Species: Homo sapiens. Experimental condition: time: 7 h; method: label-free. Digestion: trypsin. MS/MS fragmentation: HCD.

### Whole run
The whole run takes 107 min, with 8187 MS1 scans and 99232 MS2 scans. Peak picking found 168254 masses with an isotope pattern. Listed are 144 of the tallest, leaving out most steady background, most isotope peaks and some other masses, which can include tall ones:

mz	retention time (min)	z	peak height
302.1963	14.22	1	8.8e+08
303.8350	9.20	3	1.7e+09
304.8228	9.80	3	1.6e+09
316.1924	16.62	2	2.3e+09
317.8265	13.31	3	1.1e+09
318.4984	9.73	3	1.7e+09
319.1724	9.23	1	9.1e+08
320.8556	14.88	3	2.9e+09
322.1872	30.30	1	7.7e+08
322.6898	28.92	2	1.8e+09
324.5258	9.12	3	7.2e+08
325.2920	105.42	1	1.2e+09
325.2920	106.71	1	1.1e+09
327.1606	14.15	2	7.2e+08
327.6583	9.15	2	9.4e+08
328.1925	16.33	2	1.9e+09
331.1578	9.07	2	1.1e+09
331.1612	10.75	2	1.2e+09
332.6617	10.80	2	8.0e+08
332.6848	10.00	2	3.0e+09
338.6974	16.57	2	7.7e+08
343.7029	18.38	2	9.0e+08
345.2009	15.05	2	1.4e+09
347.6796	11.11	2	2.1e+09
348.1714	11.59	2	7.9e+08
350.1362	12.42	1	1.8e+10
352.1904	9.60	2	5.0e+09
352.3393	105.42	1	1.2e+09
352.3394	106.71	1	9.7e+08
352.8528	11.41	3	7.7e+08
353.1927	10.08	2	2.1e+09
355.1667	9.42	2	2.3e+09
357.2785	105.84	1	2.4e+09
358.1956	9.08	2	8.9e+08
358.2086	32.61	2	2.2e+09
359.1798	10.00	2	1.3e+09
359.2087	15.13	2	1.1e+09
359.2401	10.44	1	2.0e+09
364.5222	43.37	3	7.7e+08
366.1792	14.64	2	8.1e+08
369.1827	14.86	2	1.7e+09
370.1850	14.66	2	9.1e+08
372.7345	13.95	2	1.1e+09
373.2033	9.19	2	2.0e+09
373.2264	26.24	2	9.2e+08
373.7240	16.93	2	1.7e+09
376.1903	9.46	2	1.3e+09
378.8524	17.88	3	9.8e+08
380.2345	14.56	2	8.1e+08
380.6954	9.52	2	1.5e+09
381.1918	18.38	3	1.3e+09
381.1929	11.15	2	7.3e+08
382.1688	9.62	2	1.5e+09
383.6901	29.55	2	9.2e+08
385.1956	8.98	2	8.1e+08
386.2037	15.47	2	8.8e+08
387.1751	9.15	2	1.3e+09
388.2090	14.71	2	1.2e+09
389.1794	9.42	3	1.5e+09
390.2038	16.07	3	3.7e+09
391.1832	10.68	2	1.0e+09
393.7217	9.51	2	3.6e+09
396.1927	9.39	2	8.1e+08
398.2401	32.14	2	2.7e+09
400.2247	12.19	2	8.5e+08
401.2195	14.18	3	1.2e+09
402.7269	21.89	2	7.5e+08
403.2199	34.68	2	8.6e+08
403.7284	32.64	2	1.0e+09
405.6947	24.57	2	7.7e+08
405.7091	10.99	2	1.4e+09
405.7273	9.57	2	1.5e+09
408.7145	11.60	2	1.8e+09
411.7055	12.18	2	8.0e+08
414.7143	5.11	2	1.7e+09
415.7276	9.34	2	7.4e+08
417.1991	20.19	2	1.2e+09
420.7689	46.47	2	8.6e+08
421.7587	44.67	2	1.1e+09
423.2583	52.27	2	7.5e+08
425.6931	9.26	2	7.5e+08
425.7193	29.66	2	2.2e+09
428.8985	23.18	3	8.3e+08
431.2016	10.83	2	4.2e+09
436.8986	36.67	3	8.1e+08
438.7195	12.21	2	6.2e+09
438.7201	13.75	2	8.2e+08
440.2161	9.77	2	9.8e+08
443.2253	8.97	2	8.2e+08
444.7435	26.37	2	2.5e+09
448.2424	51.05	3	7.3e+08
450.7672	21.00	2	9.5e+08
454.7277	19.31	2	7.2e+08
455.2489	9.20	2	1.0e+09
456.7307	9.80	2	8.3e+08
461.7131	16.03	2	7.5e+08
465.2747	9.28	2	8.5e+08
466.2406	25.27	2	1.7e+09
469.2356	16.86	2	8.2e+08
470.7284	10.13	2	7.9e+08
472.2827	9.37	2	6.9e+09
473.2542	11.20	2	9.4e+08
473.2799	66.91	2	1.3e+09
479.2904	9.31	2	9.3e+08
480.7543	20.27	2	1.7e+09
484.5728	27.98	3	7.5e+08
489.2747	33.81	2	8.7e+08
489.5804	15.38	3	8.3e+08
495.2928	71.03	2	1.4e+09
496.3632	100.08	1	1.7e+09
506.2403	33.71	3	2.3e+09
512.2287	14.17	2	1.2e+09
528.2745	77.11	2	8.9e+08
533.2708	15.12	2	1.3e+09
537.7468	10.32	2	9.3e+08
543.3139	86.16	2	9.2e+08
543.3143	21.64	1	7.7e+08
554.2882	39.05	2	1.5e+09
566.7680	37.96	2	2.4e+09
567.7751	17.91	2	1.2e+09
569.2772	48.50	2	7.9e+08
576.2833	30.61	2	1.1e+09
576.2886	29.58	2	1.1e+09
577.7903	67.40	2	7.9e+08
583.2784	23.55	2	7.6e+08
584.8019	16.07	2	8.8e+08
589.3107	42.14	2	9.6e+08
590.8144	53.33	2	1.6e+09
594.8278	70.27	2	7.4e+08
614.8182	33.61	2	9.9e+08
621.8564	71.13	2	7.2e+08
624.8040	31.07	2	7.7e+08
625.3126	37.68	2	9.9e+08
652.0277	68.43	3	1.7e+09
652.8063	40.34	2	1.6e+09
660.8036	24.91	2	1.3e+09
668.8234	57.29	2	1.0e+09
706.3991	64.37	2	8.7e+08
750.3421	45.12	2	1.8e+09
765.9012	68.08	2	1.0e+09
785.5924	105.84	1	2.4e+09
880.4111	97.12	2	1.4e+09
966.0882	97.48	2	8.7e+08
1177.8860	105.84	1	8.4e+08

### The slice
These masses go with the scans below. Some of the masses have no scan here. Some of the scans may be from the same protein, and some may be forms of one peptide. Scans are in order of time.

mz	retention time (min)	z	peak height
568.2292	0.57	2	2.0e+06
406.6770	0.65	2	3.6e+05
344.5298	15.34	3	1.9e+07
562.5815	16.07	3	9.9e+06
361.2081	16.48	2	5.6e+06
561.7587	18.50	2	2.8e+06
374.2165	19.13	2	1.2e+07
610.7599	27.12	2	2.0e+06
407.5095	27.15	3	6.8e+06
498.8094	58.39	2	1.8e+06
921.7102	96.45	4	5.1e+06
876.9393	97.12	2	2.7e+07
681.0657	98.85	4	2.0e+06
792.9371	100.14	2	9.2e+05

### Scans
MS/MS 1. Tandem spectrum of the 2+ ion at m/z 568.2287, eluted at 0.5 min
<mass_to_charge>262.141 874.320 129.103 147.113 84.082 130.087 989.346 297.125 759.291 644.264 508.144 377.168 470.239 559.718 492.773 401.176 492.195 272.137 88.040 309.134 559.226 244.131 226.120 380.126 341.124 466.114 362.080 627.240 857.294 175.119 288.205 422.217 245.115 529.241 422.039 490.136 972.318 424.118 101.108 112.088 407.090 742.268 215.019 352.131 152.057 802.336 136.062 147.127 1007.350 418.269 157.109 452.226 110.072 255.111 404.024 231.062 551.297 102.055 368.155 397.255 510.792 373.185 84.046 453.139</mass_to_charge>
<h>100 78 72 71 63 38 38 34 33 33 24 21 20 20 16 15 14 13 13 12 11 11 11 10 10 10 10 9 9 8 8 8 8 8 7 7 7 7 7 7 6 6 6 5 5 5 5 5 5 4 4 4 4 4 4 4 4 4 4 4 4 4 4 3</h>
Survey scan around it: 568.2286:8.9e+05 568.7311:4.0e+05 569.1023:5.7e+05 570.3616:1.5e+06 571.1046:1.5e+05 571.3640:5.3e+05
Potential peptides:
1. RDEQDDDDK (prob. 99%)
Source protein: Golgi phosphoprotein 3 (GOLPH3, Q9H4A6)
Annotated peaks: 262.14 = y2, 874.32 = b7, 129.10 = y1-H2O, 147.11 = y1, 84.08 = imm K-NH3, 130.09 = y1-NH3, 989.35 = b8, 759.29 = b6, 644.26 = b5, 377.17 = y3, 559.72 = prec-NH3^2+, 401.18 = b3, 492.20 = y4, 272.14 = b2, 88.04 = imm D, 559.23 = prec-H2O^2+, 244.13 = y2-H2O, 627.24 = b5-NH3, 857.29 = b7-NH3, 245.12 = y2-NH3, 529.24 = b4, 972.32 = b8-NH3, 101.11 = imm K, 112.09 = imm R-NH3, 742.27 = b6-NH3, 255.11 = b2-NH3, 231.06 = int. DD, 102.06 = imm E, 373.19 = a3, 84.05 = imm E-H2O

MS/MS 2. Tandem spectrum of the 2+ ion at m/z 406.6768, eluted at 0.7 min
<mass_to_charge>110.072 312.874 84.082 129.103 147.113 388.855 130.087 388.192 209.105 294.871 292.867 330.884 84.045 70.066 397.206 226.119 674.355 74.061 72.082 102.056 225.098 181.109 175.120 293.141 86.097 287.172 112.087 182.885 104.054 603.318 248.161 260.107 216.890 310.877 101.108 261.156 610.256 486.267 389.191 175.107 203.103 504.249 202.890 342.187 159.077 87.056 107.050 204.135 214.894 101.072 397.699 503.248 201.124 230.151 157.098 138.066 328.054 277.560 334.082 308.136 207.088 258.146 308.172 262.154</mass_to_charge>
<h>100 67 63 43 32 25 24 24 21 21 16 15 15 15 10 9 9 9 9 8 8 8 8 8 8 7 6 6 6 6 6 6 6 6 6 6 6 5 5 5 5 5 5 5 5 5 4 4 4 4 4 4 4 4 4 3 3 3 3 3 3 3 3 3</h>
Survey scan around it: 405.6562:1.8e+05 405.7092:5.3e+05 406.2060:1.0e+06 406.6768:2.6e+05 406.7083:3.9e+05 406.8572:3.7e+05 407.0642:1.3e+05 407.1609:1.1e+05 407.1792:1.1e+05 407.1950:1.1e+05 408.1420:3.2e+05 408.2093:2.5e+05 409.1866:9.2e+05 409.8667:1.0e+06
Potential peptides:
1. TTSC[Carbamidomethyl]DTK (prob. 80%)
Source protein: C-type mannose receptor 2 (MRC2, Q9UBG0), if the peptide is right
Annotated peaks: 84.08 = imm K-NH3, 129.10 = y1-H2O, 147.11 = y1, 130.09 = y1-NH3, 74.06 = a1, 248.16 = y2, 101.11 = imm K, 610.26 = y5, 175.11 = a2, 203.10 = b2, 230.15 = y2-H2O

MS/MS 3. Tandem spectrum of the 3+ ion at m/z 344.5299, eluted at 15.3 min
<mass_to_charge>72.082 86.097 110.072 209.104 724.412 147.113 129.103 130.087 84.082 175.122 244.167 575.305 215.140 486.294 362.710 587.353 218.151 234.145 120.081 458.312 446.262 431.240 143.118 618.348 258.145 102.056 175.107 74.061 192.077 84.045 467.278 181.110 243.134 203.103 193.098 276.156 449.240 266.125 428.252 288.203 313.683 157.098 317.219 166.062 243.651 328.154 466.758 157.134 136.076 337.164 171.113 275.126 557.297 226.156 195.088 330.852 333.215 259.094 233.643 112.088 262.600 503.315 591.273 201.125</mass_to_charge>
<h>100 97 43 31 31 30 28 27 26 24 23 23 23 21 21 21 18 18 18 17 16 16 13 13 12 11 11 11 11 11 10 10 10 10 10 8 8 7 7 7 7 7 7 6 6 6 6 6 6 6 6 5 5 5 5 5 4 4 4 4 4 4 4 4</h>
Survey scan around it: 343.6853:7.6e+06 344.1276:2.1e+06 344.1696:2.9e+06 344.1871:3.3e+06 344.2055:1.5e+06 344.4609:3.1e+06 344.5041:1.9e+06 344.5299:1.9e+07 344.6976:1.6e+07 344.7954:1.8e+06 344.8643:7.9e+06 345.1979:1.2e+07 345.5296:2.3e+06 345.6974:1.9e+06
Potential peptides:
1. VAHHEGLIR (prob. 99%)
Source protein: Switch-associated protein 70 (SWAP70, Q9UH65)
Annotated peaks: 72.08 = imm V, 86.10 = imm L/I, 110.07 = imm H, 724.41 = y6, 362.71 = y6^2+, 587.35 = y5, 458.31 = y4, 431.24 = y7^2+, 143.12 = a2, 102.06 = imm E, 84.05 = imm E-H2O, 288.20 = y2, 466.76 = y8^2+, 171.11 = b2, 112.09 = imm R-NH3

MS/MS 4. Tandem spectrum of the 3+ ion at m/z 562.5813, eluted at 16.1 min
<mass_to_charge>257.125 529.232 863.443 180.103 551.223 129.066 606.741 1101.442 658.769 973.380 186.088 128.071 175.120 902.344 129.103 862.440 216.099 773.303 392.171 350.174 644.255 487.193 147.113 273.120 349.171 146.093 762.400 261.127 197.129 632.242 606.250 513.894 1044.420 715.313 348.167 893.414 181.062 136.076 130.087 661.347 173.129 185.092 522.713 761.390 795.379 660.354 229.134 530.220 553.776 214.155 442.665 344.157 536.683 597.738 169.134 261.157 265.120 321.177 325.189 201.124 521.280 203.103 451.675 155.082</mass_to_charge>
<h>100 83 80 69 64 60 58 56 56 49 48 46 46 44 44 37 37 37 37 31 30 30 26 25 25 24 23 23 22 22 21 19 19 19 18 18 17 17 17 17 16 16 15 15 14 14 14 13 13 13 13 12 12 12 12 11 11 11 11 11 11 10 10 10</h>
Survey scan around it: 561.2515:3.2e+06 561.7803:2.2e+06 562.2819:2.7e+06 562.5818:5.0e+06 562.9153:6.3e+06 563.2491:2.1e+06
Potential peptides:
1. AGQLSQGAAEEDHGC[Carbamidomethyl]R (prob. 99%)
Source protein: C-type mannose receptor 2 (MRC2, Q9UBG0)
Annotated peaks: 257.13 = b3, 529.23 = y4, 551.22 = y10^2+, 129.07 = b2, 606.74 = y11-NH3^2+, 1101.44 = y10, 658.77 = y12^2+, 973.38 = y8, 186.09 = int. GQ, 175.12 = y1, 902.34 = y7, 216.10 = int. SQ, 773.30 = y6, 392.17 = y3, 644.26 = y5, 487.19 = y8^2+, 273.12 = int. SQG, 606.25 = y11-H2O^2+, 1044.42 = y9, 715.31 = y13^2+, 173.13 = int. LS-CO, 522.71 = y9^2+, 229.13 = a3, 442.67 = y7-H2O^2+, 344.16 = int. SQGA, 265.12 = y4^2+, 201.12 = int. LS, 451.68 = y7^2+

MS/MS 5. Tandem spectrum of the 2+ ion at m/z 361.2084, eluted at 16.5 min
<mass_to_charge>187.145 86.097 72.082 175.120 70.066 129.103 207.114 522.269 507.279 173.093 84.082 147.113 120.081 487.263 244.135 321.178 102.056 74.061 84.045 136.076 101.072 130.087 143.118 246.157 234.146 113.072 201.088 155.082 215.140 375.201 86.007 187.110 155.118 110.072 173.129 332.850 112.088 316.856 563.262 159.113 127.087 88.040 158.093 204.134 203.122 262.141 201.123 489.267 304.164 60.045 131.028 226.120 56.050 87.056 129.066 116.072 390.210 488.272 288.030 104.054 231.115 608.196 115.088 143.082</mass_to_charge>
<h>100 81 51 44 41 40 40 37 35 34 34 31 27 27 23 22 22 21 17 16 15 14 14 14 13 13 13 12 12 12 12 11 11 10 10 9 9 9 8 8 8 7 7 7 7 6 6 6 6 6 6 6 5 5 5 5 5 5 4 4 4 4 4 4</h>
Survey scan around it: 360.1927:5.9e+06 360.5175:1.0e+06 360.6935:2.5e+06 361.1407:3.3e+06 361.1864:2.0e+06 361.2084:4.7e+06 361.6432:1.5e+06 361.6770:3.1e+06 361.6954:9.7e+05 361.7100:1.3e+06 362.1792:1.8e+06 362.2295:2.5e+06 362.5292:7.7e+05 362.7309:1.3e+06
Potential peptides:
1. TLSVSSK (prob. 90%)
Source protein: Proline-, glutamic acid- and leucine-rich protein 1 (PELP1, Q8IZL8)
Annotated peaks: 187.15 = a2, 86.10 = imm L/I, 72.08 = imm V, 129.10 = y1-H2O, 507.28 = y5, 84.08 = imm K-NH3, 147.11 = y1, 321.18 = y3, 74.06 = a1, 130.09 = y1-NH3, 234.15 = y2, 215.14 = b2, 489.27 = y5-H2O, 60.05 = imm S, 488.27 = b5

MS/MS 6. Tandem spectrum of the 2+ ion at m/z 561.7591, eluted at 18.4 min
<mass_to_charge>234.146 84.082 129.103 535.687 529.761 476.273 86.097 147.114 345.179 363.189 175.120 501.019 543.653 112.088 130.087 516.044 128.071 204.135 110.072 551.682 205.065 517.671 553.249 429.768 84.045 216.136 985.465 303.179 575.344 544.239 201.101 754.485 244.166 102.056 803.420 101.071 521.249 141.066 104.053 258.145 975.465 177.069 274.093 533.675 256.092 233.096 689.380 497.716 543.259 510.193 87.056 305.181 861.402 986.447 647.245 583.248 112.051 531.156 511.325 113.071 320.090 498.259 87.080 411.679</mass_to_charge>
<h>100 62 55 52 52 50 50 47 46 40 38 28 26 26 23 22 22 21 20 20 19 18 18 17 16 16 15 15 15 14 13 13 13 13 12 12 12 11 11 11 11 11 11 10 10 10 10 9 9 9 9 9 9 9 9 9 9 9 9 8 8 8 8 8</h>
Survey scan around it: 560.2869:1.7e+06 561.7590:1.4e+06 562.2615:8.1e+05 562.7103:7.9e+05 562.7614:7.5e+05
Potential peptides:
1. M[Oxidation]GDNNVIESK (prob. 99%)
Source protein: Dynactin subunit 6 (DCTN6, O00399)
Annotated peaks: 234.15 = y2, 84.08 = imm K-NH3, 129.10 = y1-H2O, 529.76 = prec-CH4SO^2+, 476.27 = y4, 86.10 = imm L/I, 147.11 = y1, 345.18 = y3-H2O, 363.19 = y3, 130.09 = y1-NH3, 205.07 = b2, 553.25 = prec-NH3^2+, 84.05 = imm E-H2O, 216.14 = y2-H2O, 575.34 = y5, 102.06 = imm E, 803.42 = y7, 141.07 = b2-CH4SO, 104.05 = imm M, 975.47 = y9, 177.07 = a2, 256.09 = b3-CH4SO, 689.38 = y6, 87.06 = imm N, 647.25 = b6, 583.25 = b6-CH4SO, 531.16 = b5-NH3, 320.09 = b3

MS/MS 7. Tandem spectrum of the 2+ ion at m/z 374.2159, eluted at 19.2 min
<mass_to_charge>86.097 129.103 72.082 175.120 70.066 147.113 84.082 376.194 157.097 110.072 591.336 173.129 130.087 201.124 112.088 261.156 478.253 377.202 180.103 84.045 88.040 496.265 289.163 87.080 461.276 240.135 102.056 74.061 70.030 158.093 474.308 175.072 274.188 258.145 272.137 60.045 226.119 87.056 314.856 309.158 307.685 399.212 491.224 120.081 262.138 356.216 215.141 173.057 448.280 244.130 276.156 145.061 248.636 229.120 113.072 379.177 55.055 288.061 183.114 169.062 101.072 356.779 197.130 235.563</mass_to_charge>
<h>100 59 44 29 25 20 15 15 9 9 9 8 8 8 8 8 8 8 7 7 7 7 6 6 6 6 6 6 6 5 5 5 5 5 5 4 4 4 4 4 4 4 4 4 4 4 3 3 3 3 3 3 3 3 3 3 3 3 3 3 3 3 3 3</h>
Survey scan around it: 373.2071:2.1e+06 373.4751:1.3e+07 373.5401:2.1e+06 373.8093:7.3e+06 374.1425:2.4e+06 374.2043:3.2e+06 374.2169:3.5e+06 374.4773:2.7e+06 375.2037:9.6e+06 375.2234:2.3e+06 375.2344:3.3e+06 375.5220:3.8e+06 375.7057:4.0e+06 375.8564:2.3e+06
Potential peptides:
1. GVLTTEK (prob. 95%)
Source protein: Golgi phosphoprotein 3 (GOLPH3, Q9H4A6)
Annotated peaks: 86.10 = imm L/I, 129.10 = a2, 72.08 = imm V, 147.11 = y1, 84.08 = imm K-NH3, 157.10 = b2, 591.34 = y5, 130.09 = y1-NH3, 478.25 = y4, 377.20 = y3, 84.05 = imm E-H2O, 102.06 = imm E, 74.06 = imm T, 258.15 = y2-H2O, 215.14 = int. LT, 276.16 = y2, 197.13 = int. LT-H2O

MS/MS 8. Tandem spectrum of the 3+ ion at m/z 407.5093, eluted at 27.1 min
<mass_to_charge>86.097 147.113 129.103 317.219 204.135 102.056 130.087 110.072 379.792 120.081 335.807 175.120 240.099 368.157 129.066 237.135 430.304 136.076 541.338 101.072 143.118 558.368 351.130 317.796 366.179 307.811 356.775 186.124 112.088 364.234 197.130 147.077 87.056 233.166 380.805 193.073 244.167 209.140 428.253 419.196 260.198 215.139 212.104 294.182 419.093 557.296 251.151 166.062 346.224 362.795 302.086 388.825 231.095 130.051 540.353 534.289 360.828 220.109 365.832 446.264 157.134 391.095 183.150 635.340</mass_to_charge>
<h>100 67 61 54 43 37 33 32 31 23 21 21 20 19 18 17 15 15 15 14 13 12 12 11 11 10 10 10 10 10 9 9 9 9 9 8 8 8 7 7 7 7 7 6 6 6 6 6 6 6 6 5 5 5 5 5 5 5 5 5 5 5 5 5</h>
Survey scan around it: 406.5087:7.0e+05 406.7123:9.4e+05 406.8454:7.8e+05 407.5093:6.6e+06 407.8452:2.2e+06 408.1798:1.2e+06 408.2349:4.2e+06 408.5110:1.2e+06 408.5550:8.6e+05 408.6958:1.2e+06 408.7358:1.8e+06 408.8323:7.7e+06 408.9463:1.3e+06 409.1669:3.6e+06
Potential peptides:
1. VHELNEEIGK plus an iron(III) ion in place of three protons (+52.911 Da), site not determined (prob. 90%)
Source protein: Putative RNA-binding protein Luc7-like 2 (LUC7L2, Q9Y383) (or a close relative)
Annotated peaks: 86.10 = imm L/I, 147.11 = y1, 129.10 = y1-H2O, 317.22 = y3, 204.14 = y2, 102.06 = imm E, 130.09 = y1-NH3, 110.07 = imm H, 237.14 = b2, 186.12 = y2-H2O, 87.06 = imm N, 209.14 = a2, 428.25 = y4-H2O, 419.09 = b3, 557.30 = y5-H2O, 446.26 = y4, 391.10 = a3

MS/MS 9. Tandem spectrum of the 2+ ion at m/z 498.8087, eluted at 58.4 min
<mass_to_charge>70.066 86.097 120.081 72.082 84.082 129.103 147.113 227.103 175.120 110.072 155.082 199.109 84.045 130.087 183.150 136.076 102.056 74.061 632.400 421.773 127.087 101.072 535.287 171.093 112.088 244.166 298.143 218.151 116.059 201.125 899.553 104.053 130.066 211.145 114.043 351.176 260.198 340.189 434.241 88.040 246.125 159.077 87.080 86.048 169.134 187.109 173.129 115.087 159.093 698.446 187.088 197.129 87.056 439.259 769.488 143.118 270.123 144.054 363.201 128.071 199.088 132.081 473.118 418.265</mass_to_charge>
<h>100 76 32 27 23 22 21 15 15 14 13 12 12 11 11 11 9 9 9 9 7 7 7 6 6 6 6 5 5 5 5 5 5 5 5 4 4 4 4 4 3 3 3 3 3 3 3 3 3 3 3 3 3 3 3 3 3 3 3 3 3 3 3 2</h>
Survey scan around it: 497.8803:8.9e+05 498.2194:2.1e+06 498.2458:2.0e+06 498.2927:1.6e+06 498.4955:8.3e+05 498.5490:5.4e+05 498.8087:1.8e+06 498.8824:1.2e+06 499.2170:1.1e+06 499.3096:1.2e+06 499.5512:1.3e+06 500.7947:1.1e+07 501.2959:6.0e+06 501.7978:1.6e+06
Potential peptides:
1. PGPITLTVAK (prob. 99%)
Source protein: Segment polarity protein dishevelled homolog DVL-3 (DVL3, Q92997)
Annotated peaks: 70.07 = imm P, 86.10 = imm L/I, 72.08 = imm V, 84.08 = imm K-NH3, 129.10 = y1-H2O, 147.11 = y1, 155.08 = b2, 130.09 = y1-NH3, 183.15 = int. PI-CO, 74.06 = imm T, 632.40 = y6, 421.77 = y8^2+, 127.09 = a2, 218.15 = y2, 201.13 = y2-NH3, 899.55 = y9, 211.15 = int. PI, 418.27 = y4

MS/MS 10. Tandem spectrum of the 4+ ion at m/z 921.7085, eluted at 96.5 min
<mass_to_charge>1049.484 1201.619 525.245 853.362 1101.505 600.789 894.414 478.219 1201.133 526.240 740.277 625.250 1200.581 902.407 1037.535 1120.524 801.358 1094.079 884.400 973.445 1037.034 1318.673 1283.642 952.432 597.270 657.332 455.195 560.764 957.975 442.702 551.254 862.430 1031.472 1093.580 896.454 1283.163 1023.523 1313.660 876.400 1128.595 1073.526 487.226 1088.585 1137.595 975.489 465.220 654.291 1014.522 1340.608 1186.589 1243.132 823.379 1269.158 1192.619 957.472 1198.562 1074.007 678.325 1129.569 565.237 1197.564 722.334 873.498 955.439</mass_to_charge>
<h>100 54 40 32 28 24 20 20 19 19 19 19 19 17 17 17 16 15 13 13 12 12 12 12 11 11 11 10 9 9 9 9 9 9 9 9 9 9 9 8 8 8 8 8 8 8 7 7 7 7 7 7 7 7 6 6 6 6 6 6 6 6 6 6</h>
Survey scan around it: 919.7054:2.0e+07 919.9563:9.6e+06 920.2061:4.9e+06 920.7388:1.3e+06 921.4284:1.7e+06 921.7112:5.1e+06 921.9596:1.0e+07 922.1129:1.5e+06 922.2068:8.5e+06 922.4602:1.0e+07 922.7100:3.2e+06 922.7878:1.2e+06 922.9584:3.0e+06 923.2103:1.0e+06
Potential peptides:
1. VEEEHTNAIGTLHGGLTATLVDNISTM[Oxidation]ALLC[Carbamidomethyl]TER via the M+1 peak (prob. 55%)
Source protein: Acyl-coenzyme A thioesterase 13 (ACOT13, Q9NPJ3), if the peptide is right
Annotated peaks: 957.98 = b19-NH3^2+, 862.43 = y7, 1014.52 = b20-NH3^2+, 1186.59 = y22-NH3^2+, 1243.13 = y23-NH3^2+, 957.47 = b19-H2O^2+, 1198.56 = y10 iso1, 678.33 = y5, 565.24 = y4, 1197.56 = y10

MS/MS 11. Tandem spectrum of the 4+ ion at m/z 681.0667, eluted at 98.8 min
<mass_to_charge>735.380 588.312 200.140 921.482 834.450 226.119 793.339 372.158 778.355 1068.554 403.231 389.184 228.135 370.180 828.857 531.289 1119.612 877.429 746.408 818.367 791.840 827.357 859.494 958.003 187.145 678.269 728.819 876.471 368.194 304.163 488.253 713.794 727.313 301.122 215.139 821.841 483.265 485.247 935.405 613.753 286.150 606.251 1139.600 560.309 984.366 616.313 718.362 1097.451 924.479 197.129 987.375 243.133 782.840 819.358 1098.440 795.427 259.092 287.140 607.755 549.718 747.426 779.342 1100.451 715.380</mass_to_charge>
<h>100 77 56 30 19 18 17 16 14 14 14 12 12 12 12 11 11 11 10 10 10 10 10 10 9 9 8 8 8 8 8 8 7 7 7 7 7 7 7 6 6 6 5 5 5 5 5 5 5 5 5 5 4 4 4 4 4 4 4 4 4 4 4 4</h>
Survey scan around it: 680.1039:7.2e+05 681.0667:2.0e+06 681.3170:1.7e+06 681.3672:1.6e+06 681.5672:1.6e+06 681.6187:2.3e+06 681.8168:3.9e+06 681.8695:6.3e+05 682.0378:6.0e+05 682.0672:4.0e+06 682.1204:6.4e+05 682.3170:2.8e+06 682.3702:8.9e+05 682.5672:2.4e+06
Potential peptides:
1. NLPQYVSNELLEEAFSVFGQVER with an iron(III) ion in place of three protons (+52.911 Da); the site is not settled (prob. 90%)
Source protein: Non-POU domain-containing octamer-binding protein (NONO, Q15233)
Annotated peaks: 735.38 = y6, 588.31 = y5, 200.14 = a2, 921.48 = y8, 834.45 = y7, 226.12 = int. PQ, 1068.55 = y9, 403.23 = y3, 389.18 = int. PQY, 228.14 = b2, 531.29 = y4, 368.19 = y6^2+, 304.16 = y2, 488.25 = int. PQYV, 215.14 = int. LE-CO, 286.15 = y2-H2O, 616.31 = b5, 718.36 = y6-NH3, 243.13 = int. LE, 259.09 = int. EE, 715.38 = b6

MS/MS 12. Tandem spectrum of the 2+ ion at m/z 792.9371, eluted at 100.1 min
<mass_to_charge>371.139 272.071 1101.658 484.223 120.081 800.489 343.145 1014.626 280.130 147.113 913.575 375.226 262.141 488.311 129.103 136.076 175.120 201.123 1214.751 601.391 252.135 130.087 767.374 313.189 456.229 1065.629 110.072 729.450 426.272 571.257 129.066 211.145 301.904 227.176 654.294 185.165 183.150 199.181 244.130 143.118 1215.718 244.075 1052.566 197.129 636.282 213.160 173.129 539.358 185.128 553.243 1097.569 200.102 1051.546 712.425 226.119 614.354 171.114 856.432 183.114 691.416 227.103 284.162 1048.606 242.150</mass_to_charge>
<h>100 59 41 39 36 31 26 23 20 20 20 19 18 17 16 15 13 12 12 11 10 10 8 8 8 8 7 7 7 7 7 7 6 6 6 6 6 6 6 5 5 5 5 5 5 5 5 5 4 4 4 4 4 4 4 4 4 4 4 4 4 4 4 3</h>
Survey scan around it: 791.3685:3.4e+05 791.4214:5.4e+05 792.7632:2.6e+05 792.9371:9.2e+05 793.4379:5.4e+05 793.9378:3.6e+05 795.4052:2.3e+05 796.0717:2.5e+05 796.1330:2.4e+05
Potential peptides:
1. [Gln->pyro-Glu]-QC[Carbamidomethyl]VLSTLAQLLLDK (prob. 99%)
Source protein: Midasin (MDN1, Q9NU22)
Annotated peaks: 371.14 = b3, 272.07 = b2, 1101.66 = y10, 484.22 = b4, 800.49 = y7, 343.15 = a3, 1014.63 = y9, 147.11 = y1, 913.58 = y8, 375.23 = y3, 262.14 = y2, 488.31 = y4, 129.10 = y1-H2O, 201.12 = int. LS, 1214.75 = y11, 601.39 = y5, 130.09 = y1-NH3, 767.37 = b7-H2O, 313.19 = int. LAQ, 456.23 = a4, 729.45 = y6, 426.27 = int. LAQL, 571.26 = b5, 227.18 = int. LL, 654.29 = b6-H2O, 185.17 = int. VL-CO, 199.18 = int. LL-CO, 244.13 = y2-H2O, 244.08 = a2, 213.16 = int. VL, 173.13 = int. LS-CO, 185.13 = int. LA, 553.24 = b5-H2O, 1097.57 = b10, 200.10 = int. AQ, 712.43 = y6-NH3, 856.43 = b8, 183.11 = int. LS-H2O, 242.15 = int. QL

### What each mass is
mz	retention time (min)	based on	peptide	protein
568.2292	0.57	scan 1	RDEQDDDDK	GOLPH3
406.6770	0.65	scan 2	TTSC[Carbamidomethyl]DTK (uncertain)	MRC2, if the peptide is right
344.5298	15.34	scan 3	VAHHEGLIR	SWAP70
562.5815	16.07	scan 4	AGQLSQGAAEEDHGC[Carbamidomethyl]R	MRC2
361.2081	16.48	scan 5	TLSVSSK	PELP1
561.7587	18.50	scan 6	M[Oxidation]GDNNVIESK	DCTN6
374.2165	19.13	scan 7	GVLTTEK	GOLPH3
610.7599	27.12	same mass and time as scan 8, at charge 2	VHELNEEIGK, carrying an iron(III) ion in place of three protons (+52.911 Da) at an undetermined site	LUC7L2 (or a close relative)
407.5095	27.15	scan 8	VHELNEEIGK and an iron(III) ion in place of three protons (+52.911 Da), position not fixed by the fragments	LUC7L2 (or a close relative)
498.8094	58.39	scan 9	PGPITLTVAK	DVL3
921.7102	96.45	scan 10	VEEEHTNAIGTLHGGLTATLVDNISTM[Oxidation]ALLC[Carbamidomethyl]TER via the M+1 peak (uncertain)	ACOT13, if the peptide is right
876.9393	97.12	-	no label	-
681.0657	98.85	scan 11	NLPQYVSNELLEEAFSVFGQVER, carrying an iron(III) ion in place of three protons (+52.911 Da) at an undetermined site	NONO
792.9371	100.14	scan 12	[Gln->pyro-Glu]-QC[Carbamidomethyl]VLSTLAQLLLDK	MDN1

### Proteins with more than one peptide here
- Scans 1 and 7: 2 peptides of Golgi phosphoprotein 3 (GOLPH3, Q9H4A6). These scans cover residues 44-52 and 185-191 of its 298 residues.